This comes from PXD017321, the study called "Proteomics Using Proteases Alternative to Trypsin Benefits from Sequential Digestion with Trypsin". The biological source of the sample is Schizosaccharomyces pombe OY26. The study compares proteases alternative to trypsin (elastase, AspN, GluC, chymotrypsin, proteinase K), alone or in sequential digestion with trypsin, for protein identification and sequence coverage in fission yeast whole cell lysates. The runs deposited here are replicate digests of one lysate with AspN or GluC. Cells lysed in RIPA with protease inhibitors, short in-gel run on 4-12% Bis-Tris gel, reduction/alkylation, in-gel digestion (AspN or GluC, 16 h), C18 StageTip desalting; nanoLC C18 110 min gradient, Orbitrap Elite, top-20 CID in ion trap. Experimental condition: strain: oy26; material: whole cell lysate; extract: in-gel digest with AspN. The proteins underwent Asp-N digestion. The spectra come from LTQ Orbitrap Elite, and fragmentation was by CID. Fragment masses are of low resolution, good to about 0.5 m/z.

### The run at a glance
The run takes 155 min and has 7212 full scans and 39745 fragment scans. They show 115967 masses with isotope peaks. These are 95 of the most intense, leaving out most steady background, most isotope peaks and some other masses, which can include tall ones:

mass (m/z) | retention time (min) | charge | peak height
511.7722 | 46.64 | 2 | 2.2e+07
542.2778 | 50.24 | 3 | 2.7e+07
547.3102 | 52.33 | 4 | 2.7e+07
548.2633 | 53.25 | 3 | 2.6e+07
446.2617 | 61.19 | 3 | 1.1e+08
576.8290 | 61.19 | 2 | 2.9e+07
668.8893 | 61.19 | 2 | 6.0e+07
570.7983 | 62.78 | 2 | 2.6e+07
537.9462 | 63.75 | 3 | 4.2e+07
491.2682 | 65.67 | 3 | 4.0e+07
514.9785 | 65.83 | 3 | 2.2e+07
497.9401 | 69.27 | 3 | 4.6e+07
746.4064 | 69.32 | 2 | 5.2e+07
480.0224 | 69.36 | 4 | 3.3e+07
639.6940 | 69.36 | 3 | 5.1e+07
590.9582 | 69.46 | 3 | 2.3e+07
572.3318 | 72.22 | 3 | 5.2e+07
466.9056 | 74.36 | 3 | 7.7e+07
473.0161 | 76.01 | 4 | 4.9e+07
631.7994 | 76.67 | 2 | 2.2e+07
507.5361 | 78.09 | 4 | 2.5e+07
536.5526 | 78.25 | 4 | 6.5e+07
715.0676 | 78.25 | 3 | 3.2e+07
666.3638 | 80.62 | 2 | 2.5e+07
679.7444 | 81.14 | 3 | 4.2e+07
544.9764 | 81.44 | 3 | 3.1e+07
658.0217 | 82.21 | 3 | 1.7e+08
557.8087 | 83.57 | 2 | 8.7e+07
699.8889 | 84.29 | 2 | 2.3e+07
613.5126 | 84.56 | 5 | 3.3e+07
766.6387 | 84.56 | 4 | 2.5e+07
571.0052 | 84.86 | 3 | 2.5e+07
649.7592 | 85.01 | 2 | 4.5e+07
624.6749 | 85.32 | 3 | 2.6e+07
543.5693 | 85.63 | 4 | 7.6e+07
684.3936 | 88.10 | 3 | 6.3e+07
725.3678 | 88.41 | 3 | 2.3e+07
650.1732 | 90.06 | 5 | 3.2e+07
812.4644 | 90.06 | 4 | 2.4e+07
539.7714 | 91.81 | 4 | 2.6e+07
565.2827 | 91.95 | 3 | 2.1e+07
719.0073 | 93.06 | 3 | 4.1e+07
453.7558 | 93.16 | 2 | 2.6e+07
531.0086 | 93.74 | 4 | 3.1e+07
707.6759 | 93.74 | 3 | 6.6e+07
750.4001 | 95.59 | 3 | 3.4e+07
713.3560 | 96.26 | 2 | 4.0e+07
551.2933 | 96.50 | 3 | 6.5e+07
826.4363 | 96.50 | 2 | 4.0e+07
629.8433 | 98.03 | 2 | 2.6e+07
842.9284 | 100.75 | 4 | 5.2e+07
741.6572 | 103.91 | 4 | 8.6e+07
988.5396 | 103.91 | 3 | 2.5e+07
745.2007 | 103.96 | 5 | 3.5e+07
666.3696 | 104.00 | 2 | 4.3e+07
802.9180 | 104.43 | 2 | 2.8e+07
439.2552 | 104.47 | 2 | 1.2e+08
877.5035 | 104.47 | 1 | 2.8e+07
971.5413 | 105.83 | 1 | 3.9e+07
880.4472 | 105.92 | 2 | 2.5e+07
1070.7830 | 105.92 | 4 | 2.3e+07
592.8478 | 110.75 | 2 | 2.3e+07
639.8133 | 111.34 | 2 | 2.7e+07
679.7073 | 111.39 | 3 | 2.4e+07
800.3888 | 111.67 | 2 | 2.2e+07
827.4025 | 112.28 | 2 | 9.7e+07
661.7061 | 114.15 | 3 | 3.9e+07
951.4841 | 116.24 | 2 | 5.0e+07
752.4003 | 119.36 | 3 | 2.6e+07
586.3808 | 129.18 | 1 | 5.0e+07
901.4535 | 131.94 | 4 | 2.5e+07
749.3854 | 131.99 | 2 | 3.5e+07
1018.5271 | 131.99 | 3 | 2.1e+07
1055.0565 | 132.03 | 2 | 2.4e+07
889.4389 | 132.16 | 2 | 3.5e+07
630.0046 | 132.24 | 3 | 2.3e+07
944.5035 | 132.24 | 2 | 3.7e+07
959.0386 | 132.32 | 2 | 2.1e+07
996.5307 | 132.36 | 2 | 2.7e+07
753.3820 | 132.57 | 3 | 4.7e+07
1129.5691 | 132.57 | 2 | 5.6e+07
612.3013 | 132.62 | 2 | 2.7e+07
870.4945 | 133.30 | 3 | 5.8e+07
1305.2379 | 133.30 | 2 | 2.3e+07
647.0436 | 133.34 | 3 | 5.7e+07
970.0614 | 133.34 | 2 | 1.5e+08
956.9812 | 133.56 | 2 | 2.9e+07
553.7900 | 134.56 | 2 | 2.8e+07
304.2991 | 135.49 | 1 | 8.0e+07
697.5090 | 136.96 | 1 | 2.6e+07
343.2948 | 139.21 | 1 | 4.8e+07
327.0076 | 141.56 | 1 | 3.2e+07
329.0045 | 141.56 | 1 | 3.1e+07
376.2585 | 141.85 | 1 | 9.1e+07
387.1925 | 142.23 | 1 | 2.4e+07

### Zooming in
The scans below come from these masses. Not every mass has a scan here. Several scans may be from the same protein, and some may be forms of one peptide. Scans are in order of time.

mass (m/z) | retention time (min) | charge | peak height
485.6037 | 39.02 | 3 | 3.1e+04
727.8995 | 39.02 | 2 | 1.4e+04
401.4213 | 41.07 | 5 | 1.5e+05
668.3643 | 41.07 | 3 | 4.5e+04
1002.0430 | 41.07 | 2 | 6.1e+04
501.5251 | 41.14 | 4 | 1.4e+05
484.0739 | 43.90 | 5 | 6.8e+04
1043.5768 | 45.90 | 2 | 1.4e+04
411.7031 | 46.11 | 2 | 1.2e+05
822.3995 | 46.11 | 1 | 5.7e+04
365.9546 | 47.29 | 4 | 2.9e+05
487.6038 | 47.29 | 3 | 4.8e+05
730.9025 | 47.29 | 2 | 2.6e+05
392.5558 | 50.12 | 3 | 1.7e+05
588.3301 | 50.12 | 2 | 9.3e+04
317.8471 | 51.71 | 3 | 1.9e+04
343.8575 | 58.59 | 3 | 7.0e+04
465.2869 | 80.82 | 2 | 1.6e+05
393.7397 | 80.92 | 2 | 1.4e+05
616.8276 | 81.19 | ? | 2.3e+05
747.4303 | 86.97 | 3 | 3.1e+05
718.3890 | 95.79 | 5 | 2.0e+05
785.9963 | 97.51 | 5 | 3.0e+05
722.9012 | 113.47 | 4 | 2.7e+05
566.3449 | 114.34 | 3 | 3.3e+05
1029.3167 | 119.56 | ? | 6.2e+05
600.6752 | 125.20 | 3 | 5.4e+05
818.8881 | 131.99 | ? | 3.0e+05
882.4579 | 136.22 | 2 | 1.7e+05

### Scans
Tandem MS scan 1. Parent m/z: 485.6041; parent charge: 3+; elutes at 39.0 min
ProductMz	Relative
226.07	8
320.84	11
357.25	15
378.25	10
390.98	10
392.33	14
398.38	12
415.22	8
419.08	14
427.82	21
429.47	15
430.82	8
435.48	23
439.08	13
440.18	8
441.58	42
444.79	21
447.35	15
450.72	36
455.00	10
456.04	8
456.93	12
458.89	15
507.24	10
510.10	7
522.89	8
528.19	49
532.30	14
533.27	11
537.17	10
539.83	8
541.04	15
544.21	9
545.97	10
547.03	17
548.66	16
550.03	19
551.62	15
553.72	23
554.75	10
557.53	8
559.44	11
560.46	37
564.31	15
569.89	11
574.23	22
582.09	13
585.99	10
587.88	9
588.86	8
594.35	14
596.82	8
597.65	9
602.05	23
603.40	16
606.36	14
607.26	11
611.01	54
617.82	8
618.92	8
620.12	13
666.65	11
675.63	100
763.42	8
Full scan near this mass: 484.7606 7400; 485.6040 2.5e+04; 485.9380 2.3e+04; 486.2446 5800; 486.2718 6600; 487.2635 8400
Peptide matches:
* DKIPRKGGPGITES [0.95]
From: Uncharacterized urease accessory protein ureG-like (SPCPB16A4.05c, Q96WV0)
Assignments: 675.63 is b(13)(2+), 611.01 is b(12)(2+), 560.46 is b(11)(2+), 450.72 is b(13)(3+), 550.03 is y(11)(2+), 603.40 is y(6), 357.25 is b(3), 606.36 is y(12)(2+), 398.38 is b(7)(2+), 226.07 is b(2)-H2O

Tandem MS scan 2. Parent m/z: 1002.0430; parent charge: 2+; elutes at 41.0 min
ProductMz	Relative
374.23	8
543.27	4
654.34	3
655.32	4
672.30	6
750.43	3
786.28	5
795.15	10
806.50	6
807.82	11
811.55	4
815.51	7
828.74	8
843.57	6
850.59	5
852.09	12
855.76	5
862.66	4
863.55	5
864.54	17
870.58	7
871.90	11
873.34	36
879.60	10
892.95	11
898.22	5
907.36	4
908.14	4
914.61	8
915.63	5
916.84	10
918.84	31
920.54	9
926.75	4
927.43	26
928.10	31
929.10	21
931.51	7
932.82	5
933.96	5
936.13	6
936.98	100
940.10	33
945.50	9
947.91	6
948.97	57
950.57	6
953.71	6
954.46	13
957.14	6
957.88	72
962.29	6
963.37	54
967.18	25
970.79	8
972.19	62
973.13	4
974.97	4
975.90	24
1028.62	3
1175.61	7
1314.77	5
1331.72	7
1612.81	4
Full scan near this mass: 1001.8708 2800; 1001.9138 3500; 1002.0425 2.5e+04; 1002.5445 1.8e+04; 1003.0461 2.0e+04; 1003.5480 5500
Peptide matches:
* EERKERFNAKVIEAGRA [0.99]
From: Large ribosomal subunit protein uL18A (rpl501, P52822) (or a close relative)
Assignments: 957.88 is b(16)(2+), 873.34 is y(15)(2+), 879.60 is b(15)(2+), 795.15 is y(14)(2+), 914.61 is y(9), 374.23 is y(4), 1175.61 is y(11), 1331.72 is y(12), 672.30 is b(5), 843.57 is y(8), 915.63 is y(9) 13C, 1314.77 is y(12)-NH3, 543.27 is b(4), 655.32 is b(5)-NH3, 1612.81 is b(13)-NH3, 811.55 is b(6)-NH3, 654.34 is b(5)-H2O, 1028.62 is y(10)

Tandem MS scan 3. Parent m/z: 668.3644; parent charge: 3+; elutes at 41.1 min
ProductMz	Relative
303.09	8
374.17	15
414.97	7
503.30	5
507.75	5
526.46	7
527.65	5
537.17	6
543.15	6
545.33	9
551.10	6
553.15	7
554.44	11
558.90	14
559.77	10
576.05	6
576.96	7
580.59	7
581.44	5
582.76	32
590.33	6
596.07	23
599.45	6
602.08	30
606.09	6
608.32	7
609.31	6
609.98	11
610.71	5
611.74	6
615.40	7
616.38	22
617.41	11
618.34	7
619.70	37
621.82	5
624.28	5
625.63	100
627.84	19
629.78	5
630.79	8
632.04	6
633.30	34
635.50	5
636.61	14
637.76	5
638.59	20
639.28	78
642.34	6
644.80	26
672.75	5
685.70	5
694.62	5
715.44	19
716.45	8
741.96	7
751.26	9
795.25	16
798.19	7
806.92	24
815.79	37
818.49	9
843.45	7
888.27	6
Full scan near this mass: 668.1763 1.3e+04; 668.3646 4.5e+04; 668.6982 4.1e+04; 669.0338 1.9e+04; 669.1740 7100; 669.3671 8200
Same neutral mass as scan 2, at another charge and at about the same time. Shared peaks include scan 2's y(4), y(8) and y(14)(2+).
Peptide matches:
* EERKERFNAKVIEAGRA [0.99]
From: Large ribosomal subunit protein uL18A (rpl501, P52822) (or a close relative)
Assignments: 625.63 is y(16)(3+), 815.79 is b(13)(2+), 582.76 is y(15)(3+), 644.80 is b(10)(2+), 616.38 is y(6), 715.44 is y(7), 795.25 is y(14)(2+), 374.17 is y(4), 617.41 is y(6) 13C, 751.26 is b(12)(2+), 545.33 is b(8)(2+), 716.45 is y(7) 13C, 303.09 is y(3), 843.45 is y(8), 503.30 is y(5)

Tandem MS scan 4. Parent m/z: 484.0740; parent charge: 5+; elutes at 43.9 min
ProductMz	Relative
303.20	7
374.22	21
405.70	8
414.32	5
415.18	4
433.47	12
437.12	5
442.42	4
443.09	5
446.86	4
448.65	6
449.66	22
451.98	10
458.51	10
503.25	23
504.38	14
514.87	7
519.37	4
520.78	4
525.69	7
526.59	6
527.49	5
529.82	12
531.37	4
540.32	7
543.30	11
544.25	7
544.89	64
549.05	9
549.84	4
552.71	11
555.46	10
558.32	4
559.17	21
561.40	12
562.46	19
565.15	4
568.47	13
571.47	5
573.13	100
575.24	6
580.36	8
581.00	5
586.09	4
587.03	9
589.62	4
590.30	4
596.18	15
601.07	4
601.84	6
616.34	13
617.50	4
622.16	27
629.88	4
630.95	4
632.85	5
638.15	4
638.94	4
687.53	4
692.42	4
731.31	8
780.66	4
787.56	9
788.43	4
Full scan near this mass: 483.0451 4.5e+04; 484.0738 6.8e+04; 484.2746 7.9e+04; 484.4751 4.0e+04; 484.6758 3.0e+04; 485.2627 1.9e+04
Peptide matches: unknown

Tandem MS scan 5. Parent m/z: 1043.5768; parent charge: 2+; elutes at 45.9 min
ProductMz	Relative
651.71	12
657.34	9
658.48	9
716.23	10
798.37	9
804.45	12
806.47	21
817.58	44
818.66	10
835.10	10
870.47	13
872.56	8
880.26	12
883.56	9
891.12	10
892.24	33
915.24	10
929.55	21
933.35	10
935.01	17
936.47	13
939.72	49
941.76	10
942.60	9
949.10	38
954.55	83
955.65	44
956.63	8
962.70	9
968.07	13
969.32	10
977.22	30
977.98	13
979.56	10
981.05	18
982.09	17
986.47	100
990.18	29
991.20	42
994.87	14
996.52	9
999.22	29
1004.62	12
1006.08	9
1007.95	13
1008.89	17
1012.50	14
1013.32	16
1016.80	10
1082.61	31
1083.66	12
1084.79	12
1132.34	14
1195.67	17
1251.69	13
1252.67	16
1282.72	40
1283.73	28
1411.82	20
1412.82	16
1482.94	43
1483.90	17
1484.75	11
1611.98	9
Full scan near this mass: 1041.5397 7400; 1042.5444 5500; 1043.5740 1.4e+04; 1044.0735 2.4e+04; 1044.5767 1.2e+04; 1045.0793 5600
Peptide matches:
* DAAAFKAESLKHTQRKLTA [0.99]
From: Large ribosomal subunit protein uL18A (rpl501, P52822)
Assignments: 986.47 is b(10)-H2O or y(18)(2+), 954.55 is y(8), 817.58 is y(7), 955.65 is y(8) 13C, 1482.94 is y(13), 1282.72 is y(11), 892.24 is b(16)(2+), 1082.61 is y(9), 977.22 is y(18)-H2O(2+), 1283.73 is y(11) 13C, 1411.82 is y(12), 1195.67 is y(10), 1483.90 is y(13) 13C, 1412.82 is y(12) 13C, 1252.67 is b(12)-NH3, 1251.69 is b(12)-H2O, 1083.66 is y(9) 13C, 804.45 is b(8), 1004.62 is b(10), 915.24 is y(16)(2+), 818.66 is y(7) 13C, 657.34 is b(7)-H2O

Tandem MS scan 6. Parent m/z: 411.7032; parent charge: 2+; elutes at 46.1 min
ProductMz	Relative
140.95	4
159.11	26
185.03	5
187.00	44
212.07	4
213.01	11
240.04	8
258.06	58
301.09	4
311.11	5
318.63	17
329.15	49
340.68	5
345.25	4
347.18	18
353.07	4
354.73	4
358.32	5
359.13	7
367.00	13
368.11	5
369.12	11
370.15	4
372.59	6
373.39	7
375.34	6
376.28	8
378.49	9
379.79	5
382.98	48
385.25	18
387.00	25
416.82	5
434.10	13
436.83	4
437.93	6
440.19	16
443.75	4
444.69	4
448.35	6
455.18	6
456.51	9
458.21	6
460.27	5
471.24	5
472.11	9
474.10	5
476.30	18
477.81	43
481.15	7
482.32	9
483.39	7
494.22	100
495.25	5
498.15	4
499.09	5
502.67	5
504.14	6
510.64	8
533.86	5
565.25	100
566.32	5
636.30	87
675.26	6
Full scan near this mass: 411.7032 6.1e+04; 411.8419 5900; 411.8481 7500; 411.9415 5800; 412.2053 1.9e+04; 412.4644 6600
Peptide matches:
* DAAAFKAE [0.99]
From: Large ribosomal subunit protein uL18A (rpl501, P52822) (or a close relative)
Assignments: 565.25 is y(5), 494.22 is y(4), 636.30 is y(6), 258.06 is b(3), 329.15 is b(4), 187.00 is b(2), 159.11 is a(2), 476.30 is b(5) or y(4)-H2O, 347.18 is y(3), 318.63 is y(6)(2+), 240.04 is b(3)-H2O, 675.26 is b(7), 458.21 is b(5)-H2O, 495.25 is y(4) 13C, 566.32 is y(5) 13C, 311.11 is b(4)-H2O, 301.09 is a(4)

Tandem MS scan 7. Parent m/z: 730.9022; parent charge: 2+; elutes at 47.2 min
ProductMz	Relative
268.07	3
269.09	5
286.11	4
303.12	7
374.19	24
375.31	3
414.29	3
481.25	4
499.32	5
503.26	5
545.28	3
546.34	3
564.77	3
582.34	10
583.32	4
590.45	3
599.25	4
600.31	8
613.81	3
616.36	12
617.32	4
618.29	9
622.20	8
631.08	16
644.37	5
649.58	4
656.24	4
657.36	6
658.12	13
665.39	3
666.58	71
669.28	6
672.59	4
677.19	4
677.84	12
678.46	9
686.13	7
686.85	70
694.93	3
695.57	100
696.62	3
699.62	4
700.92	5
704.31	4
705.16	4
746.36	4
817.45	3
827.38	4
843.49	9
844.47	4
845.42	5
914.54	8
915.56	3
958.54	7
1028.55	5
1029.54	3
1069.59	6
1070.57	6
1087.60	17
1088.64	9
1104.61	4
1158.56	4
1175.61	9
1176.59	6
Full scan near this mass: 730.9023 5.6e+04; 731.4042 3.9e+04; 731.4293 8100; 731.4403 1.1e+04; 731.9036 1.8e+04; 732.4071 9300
Compared with scan 3, this peptide measures about 542.28 Da lighter. The peaks in common include scan 3's y(3), y(4), y(5), y(6) and y(8).
Peptide matches:
* ERFNAKVIEAGRA [0.99]
From: Large ribosomal subunit protein uL18A (rpl501, P52822) (or a close relative)
Assignments: 666.58 is y(12)(2+), 686.85 is b(12)(2+), 374.19 is y(4), 1087.60 is b(9), 616.36 is y(6), 1175.61 is y(11), 843.49 is y(8), 618.29 is b(5), 1088.64 is b(9) 13C, 600.31 is b(5)-H2O, 914.54 is y(9), 303.12 is y(3), 958.54 is b(8), 1069.59 is b(9)-H2O, 1176.59 is y(11) 13C, 503.26 is y(5), 1028.55 is y(10), 269.09 is b(2)-NH3, 845.42 is b(7), 746.36 is b(6), 617.32 is y(6) 13C, 844.47 is y(8) 13C, 827.38 is b(7)-H2O, 817.45 is a(7), 375.31 is y(4) 13C, 1029.54 is y(10) 13C, 268.07 is b(2)-H2O, 915.56 is y(9) 13C

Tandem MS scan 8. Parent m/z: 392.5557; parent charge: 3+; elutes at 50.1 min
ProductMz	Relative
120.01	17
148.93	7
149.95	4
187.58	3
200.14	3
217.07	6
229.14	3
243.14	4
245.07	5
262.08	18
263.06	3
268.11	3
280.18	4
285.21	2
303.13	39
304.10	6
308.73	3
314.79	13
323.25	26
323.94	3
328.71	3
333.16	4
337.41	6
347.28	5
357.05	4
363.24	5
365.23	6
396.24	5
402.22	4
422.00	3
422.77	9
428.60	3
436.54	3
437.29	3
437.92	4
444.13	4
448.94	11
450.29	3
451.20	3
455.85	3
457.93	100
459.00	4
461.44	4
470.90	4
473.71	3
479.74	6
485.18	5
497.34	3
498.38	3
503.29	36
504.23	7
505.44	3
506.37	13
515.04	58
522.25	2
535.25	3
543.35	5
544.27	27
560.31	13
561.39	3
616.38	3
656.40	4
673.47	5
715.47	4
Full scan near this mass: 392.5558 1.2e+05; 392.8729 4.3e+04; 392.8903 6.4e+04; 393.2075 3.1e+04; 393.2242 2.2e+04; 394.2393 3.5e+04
Relative to scan 7, the neutral mass is about 285.14 Da lighter. Recurring here: scan 7's y(3), y(5) and y(6). Moved by the same mass, divided by the ion's charge: that scan's b(5) to 333.16 (b(3) here), b(7) to 560.31 (b(5) here), b(8) to 673.47 (b(6) here), b(12)(2+) to 544.27 (b(10)(2+) here).
Peptide matches:
* FNAKVIEAGRA [0.99]
From: Large ribosomal subunit protein uL18A (rpl501, P52822) (or a close relative)
Assignments: 457.93 is y(9)(2+), 515.04 is y(10)(2+), 303.13 is y(3), 503.29 is y(5), 544.27 is b(10)(2+), 262.08 is b(2), 120.01 is immonium F, 560.31 is b(5), 448.94 is y(9)-H2O(2+), 504.23 is y(5) 13C, 673.47 is b(6), 715.47 is y(7), 333.16 is b(3), 616.38 is y(6), 561.39 is b(5) 13C

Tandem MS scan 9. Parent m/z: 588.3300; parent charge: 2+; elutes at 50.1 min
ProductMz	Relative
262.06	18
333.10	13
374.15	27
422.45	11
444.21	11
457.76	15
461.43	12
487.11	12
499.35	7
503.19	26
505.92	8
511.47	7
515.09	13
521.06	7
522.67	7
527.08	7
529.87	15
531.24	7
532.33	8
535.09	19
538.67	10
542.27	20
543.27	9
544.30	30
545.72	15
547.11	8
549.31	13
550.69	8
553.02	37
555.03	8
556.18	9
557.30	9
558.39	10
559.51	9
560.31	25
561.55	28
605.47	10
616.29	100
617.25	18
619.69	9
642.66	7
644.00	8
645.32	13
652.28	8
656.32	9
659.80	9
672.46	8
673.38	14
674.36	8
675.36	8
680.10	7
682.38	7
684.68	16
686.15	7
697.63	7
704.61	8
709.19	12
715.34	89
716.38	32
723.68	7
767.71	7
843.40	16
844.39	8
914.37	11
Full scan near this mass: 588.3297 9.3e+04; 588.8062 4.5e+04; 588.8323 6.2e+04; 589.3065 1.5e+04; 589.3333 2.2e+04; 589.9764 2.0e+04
The same neutral mass as scan 8, at another charge and at about the same time. The peaks in common include scan 8's b(3), b(5), b(6), b(10)(2+), y(5), y(6), y(7) and y(9)(2+).
Peptide matches:
* FNAKVIEAGRA [0.99]
From: Large ribosomal subunit protein uL18A (rpl501, P52822) (or a close relative)
Assignments: 616.29 is y(6), 715.34 is y(7), 716.38 is y(7) 13C, 544.30 is b(10)(2+), 374.15 is y(4), 503.19 is y(5), 560.31 is b(5), 542.27 is b(5)-H2O, 617.25 is y(6) 13C, 262.06 is b(2), 843.40 is y(8), 457.76 is y(9)(2+), 673.38 is b(6), 333.10 is b(3), 645.32 is a(6), 914.37 is y(9), 444.21 is b(4)-NH3, 422.45 is y(8)(2+), 656.32 is b(6)-NH3, 532.33 is a(5), 844.39 is y(8) 13C

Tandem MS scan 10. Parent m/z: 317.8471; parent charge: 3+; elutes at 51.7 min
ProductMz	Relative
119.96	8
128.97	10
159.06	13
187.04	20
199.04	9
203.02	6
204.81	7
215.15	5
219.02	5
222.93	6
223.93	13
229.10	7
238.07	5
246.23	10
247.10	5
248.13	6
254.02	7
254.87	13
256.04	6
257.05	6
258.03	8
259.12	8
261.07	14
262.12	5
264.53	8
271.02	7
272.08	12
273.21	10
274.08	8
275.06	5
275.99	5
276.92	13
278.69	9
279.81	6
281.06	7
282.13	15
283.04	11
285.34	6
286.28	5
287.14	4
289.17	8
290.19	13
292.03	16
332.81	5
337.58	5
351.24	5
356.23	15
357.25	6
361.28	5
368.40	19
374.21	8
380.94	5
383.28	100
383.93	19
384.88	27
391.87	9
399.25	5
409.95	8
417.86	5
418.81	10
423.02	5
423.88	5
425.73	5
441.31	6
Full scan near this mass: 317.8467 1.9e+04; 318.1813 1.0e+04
Peptide matches:
* DATRFLKT [0.99]
From: Mitochondrial inner membrane protein oxa1-2 (oxa102, O43092)
Assignments: 383.28 is y(6)(2+), 187.04 is b(2), 159.06 is a(2), 254.87 is y(4)(2+), 418.81 is y(7)(2+), 248.13 is y(2), 361.28 is y(3)

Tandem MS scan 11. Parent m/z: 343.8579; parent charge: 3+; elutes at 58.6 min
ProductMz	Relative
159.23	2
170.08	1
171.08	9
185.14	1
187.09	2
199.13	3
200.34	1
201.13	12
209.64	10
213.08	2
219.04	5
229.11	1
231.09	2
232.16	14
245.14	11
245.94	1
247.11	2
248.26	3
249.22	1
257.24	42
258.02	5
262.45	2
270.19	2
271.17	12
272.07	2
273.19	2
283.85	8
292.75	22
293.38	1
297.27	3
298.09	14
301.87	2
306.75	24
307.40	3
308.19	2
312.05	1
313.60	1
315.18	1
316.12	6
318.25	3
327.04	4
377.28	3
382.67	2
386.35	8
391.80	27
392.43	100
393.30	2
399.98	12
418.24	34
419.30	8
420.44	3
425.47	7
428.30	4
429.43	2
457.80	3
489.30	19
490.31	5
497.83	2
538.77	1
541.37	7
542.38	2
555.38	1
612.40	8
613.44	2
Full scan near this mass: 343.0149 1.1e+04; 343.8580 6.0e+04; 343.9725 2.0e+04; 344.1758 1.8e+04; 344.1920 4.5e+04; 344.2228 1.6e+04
Peptide matches:
* DGRVLAWGR [0.99]
From: Protein pim1 (pim1, P28745)
Assignments: 418.24 is y(3), 306.75 is b(6)(2+), 489.30 is y(4), 232.16 is y(2), 399.98 is b(7)(2+), 271.17 is b(5)(2+), 245.14 is y(4)(2+), 209.64 is y(3)(2+), 612.40 is b(6), 541.37 is b(5), 490.31 is y(4) 13C, 457.80 is y(8)(2+), 613.44 is b(6) 13C, 301.87 is y(5)(2+), 159.23 is immonium W, 542.38 is b(5) 13C

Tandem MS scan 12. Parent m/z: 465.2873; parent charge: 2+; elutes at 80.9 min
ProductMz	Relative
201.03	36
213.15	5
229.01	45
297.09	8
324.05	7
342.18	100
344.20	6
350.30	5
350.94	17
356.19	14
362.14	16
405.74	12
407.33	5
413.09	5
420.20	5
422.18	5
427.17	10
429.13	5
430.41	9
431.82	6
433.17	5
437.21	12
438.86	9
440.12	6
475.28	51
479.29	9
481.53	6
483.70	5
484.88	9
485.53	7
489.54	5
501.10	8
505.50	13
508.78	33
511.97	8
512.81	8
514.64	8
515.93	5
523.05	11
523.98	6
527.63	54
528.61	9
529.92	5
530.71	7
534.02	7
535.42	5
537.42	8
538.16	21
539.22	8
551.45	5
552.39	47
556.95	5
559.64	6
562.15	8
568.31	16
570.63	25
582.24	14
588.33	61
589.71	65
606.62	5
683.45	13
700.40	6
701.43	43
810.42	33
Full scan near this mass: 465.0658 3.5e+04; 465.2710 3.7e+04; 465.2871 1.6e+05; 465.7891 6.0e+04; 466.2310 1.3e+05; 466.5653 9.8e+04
Peptide matches:
* DLLIINKT [0.99]
From: Uncharacterized urease accessory protein ureG-like (SPCPB16A4.05c, Q96WV0)
Assignments: 342.18 is b(3), 588.33 is y(5), 475.28 is y(4), 229.01 is b(2), 701.43 is y(6), 201.03 is a(2), 810.42 is b(7), 568.31 is b(5), 362.14 is y(3), 683.45 is y(6)-H2O, 405.74 is b(7)(2+), 437.21 is b(4)-H2O, 344.20 is y(3)-H2O

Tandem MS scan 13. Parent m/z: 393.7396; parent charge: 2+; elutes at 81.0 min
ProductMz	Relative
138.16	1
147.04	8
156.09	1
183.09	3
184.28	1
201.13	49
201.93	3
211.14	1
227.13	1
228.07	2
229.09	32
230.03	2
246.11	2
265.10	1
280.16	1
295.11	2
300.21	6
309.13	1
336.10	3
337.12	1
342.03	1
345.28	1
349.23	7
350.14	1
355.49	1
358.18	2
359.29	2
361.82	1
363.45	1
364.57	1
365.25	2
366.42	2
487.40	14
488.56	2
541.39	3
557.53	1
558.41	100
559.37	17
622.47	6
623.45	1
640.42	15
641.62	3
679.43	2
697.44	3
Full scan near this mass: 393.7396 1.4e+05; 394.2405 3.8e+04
Peptide matches:
* DLAKLVGA [0.99]
From: Uncharacterized urease accessory protein ureG-like (SPCPB16A4.05c, Q96WV0)
Assignments: 558.41 is y(6), 201.13 is a(2), 229.09 is b(2), 559.37 is y(6) 13C, 640.42 is b(6), 487.40 is y(5), 147.04 is y(2), 349.23 is b(7)(2+), 300.21 is b(3), 622.47 is b(6)-H2O, 697.44 is b(7), 641.62 is b(6) 13C, 488.56 is y(5) 13C, 359.29 is y(4), 246.11 is y(3)

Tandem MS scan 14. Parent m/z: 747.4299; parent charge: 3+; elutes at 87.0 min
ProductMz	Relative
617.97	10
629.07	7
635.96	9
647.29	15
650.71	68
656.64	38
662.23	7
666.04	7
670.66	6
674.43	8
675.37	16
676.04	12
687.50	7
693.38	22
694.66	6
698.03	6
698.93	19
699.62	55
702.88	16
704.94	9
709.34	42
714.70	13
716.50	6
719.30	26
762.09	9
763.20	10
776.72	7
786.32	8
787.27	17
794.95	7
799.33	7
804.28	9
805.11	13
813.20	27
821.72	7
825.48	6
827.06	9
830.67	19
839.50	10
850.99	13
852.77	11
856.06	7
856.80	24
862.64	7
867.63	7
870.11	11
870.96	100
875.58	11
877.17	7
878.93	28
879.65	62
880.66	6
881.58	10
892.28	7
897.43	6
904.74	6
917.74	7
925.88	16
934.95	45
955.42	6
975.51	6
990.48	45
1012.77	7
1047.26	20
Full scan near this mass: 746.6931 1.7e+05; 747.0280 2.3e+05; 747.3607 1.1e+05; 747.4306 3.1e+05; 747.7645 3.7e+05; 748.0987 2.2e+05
Peptide matches:
* DVVYRPRLNPILSTDKVGVV [0.90]
From: Protein pim1 (pim1, P28745)
Assignments: 870.96 is b(15)(2+), 934.95 is b(16)(2+), 709.34 is y(19)(3+), 656.64 is b(17)(3+), 813.20 is b(14)(2+), 719.30 is b(12)(2+)

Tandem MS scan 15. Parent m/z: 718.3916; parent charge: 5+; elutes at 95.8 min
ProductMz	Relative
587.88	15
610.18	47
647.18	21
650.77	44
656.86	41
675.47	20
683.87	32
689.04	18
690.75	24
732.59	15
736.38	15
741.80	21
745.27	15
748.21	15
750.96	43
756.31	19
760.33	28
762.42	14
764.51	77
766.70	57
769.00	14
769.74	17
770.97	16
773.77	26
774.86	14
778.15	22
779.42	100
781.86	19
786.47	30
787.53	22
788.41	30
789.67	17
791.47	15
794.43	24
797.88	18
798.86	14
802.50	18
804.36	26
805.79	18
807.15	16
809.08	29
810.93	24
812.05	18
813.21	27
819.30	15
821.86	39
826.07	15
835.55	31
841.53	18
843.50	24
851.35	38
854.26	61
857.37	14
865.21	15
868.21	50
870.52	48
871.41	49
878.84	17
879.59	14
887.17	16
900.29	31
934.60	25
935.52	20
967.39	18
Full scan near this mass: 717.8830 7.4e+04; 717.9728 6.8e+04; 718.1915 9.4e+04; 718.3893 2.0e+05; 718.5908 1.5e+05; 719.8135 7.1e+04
Peptide matches:
* DVVYRPRLNPILSTDKVGVVDLAVGGMHSAALSH as its M+1 isotope [0.75]
From: Protein pim1 (pim1, P28745), if the peptide is right
Assignments: 870.52 is b(15)(2+), 810.93 is y(17)(2+), 967.39 is y(10)

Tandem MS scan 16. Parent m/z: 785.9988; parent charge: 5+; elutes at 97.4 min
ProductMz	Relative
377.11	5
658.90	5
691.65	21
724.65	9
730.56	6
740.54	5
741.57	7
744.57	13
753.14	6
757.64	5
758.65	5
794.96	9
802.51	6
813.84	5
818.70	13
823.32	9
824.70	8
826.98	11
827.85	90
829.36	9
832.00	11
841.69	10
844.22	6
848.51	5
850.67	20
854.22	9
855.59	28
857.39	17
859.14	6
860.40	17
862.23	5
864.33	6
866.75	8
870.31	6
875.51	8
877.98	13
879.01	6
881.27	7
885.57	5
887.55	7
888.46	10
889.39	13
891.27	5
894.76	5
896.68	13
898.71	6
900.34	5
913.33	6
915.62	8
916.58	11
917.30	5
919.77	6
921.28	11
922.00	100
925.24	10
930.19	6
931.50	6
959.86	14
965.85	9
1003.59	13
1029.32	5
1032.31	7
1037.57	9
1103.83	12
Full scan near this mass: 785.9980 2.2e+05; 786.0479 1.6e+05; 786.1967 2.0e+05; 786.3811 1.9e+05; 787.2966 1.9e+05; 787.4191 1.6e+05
Peptide matches:
* DEKGNNYYLSTPTIIPGLTNVIQVVC(+57.02)GTHHNLAVTS [0.70]
From: Protein pim1 (pim1, P28745), if the peptide is right
Assignments: 855.59 is b(15)(2+), 860.40 is y(8)-H2O, 818.70 is y(15)(2+), 925.24 is y(17)(2+), 741.57 is y(7), 1032.31 is y(19)(2+), 377.11 is y(4)

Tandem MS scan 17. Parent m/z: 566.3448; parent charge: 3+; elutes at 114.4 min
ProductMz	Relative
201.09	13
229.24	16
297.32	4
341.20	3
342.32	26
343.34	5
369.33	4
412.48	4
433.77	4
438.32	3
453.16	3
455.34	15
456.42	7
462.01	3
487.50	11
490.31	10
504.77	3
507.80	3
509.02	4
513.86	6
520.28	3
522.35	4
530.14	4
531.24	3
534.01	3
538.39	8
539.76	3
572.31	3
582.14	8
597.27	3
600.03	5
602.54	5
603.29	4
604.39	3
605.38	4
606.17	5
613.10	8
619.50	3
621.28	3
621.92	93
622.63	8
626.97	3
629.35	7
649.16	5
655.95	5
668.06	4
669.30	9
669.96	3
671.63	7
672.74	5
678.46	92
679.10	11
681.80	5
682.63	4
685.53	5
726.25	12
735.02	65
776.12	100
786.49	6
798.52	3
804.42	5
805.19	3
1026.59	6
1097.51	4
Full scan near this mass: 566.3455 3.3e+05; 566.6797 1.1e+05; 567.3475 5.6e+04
Peptide matches:
* DLLIINKTDLAKLVGA [0.99]
From: Uncharacterized urease accessory protein ureG-like (SPCPB16A4.05c, Q96WV0)
Assignments: 776.12 is b(14)(2+), 621.92 is y(12)(2+), 678.46 is y(13)(2+), 735.02 is y(14)(2+), 342.32 is b(3), 229.24 is b(2), 455.34 is b(4), 201.09 is a(2), 726.25 is y(14)-H2O(2+) or b(13)(2+), 487.50 is y(5), 671.63 is y(7), 513.86 is b(9)(2+), 1026.59 is b(9), 786.49 is y(8), 606.17 is b(11)(2+)

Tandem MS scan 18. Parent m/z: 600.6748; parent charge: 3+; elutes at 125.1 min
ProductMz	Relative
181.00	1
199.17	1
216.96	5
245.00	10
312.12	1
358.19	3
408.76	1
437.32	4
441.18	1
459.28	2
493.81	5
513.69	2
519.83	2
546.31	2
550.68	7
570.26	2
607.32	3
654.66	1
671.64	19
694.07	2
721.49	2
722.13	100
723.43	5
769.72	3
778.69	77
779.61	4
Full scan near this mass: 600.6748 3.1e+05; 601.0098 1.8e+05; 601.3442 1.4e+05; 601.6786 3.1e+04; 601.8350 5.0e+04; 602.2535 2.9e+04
Peptide matches:
* DEITELILGAAKSAGALK [0.99]
From: Uncharacterized urease accessory protein ureG-like (SPCPB16A4.05c, Q96WV0)
Assignments: 722.13 is y(15)(2+), 778.69 is y(16)(2+), 671.64 is y(14)(2+) or b(13)(2+), 245.00 is b(2), 550.68 is y(12)(2+), 493.81 is y(11)(2+), 437.32 is y(10)(2+), 358.19 is b(3), 546.31 is y(6)

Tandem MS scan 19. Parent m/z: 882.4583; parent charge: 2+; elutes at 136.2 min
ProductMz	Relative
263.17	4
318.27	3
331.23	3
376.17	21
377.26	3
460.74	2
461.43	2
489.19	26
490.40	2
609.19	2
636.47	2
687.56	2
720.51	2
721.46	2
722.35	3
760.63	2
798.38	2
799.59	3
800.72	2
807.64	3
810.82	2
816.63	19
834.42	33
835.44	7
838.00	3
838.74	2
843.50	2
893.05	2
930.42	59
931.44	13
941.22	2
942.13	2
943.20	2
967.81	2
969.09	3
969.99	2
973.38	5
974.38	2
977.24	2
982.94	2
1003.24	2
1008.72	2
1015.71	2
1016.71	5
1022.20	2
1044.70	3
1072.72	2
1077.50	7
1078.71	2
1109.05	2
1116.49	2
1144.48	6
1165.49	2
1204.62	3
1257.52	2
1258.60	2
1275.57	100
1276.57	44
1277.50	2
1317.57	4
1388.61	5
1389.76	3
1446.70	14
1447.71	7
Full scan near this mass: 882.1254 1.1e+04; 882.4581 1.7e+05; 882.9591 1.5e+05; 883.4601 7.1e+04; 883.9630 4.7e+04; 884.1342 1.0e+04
Peptide matches:
* DFLLPTFPLC(+57.02)LEWL [0.99]
From: Uncharacterized WD repeat-containing protein C17D11.16 (SPBC1711.16, Q9P775)
Assignments: 1275.57 is y(10), 930.42 is y(7), 1276.57 is y(10) 13C, 834.42 is b(7), 489.19 is b(4), 376.17 is b(3), 1446.70 is b(12), 1077.50 is y(8), 835.44 is b(7) 13C, 1447.71 is b(12) 13C, 1388.61 is y(11), 263.17 is b(2), 1317.57 is b(11), 1044.70 is b(9), 1389.76 is y(11) 13C, 1204.62 is b(10), 377.26 is b(3) 13C, 318.27 is y(2), 1257.52 is y(10)-H2O, 1258.60 is y(10)-H2O 13C

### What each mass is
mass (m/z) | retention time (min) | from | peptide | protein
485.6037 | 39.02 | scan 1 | DKIPRKGGPGITES | SPCPB16A4.05c
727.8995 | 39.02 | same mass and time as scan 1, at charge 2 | DKIPRKGGPGITES | SPCPB16A4.05c
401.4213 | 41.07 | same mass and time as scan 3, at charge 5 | EERKERFNAKVIEAGRA | rpl501 (or a close relative)
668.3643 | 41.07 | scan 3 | EERKERFNAKVIEAGRA | rpl501 (or a close relative)
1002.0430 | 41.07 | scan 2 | EERKERFNAKVIEAGRA | rpl501 (or a close relative)
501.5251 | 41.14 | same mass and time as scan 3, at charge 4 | EERKERFNAKVIEAGRA | rpl501 (or a close relative)
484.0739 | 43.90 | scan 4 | unassigned | -
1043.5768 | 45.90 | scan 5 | DAAAFKAESLKHTQRKLTA | rpl501
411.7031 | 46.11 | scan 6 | DAAAFKAE | rpl501 (or a close relative)
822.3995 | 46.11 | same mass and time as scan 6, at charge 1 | DAAAFKAE | rpl501 (or a close relative)
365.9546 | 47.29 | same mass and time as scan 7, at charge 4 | ERFNAKVIEAGRA | rpl501 (or a close relative)
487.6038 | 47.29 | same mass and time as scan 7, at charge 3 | ERFNAKVIEAGRA | rpl501 (or a close relative)
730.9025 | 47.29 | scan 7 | ERFNAKVIEAGRA | rpl501 (or a close relative)
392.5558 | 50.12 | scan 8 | FNAKVIEAGRA | rpl501 (or a close relative)
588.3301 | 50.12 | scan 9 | FNAKVIEAGRA | rpl501 (or a close relative)
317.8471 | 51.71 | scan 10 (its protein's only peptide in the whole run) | DATRFLKT | oxa102 (rests on one peptide)
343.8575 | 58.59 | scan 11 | DGRVLAWGR | pim1
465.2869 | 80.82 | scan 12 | DLLIINKT | SPCPB16A4.05c
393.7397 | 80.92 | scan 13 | DLAKLVGA | SPCPB16A4.05c
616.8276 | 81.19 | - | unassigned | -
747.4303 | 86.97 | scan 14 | DVVYRPRLNPILSTDKVGVV | pim1
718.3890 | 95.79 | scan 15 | DVVYRPRLNPILSTDKVGVVDLAVGGMHSAALSH as its M+1 isotope (uncertain) | pim1, if the peptide is right
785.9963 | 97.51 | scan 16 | DEKGNNYYLSTPTIIPGLTNVIQVVC(+57.02)GTHHNLAVTS (uncertain) | pim1, if the peptide is right
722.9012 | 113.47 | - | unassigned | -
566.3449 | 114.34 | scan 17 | DLLIINKTDLAKLVGA | SPCPB16A4.05c
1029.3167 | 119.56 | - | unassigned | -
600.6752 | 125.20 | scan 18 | DEITELILGAAKSAGALK | SPCPB16A4.05c
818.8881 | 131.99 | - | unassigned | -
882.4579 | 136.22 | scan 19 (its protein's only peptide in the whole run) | DFLLPTFPLC(+57.02)LEWL | SPBC1711.16 (rests on one peptide)

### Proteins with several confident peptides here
- Scans 1, 12, 13, 17 and 18: 5 peptides of Uncharacterized urease accessory protein ureG-like (SPCPB16A4.05c, Q96WV0). These scans cover residues 210-239 and 269-286 of its 286 residues.
- Scans 2, 3, 5, 6, 7, 8 and 9: 5 peptides of Large ribosomal subunit protein uL18A (rpl501, P52822). These scans cover residues 259-294 of its 294 residues. 4 of the peptides could also come from a close relative.
- Scans 11 and 14: 2 peptides of Protein pim1 (pim1, P28745). These scans cover residues 92-111 and 354-362 of its 539 residues. Scans 15 and 16 may belong here too.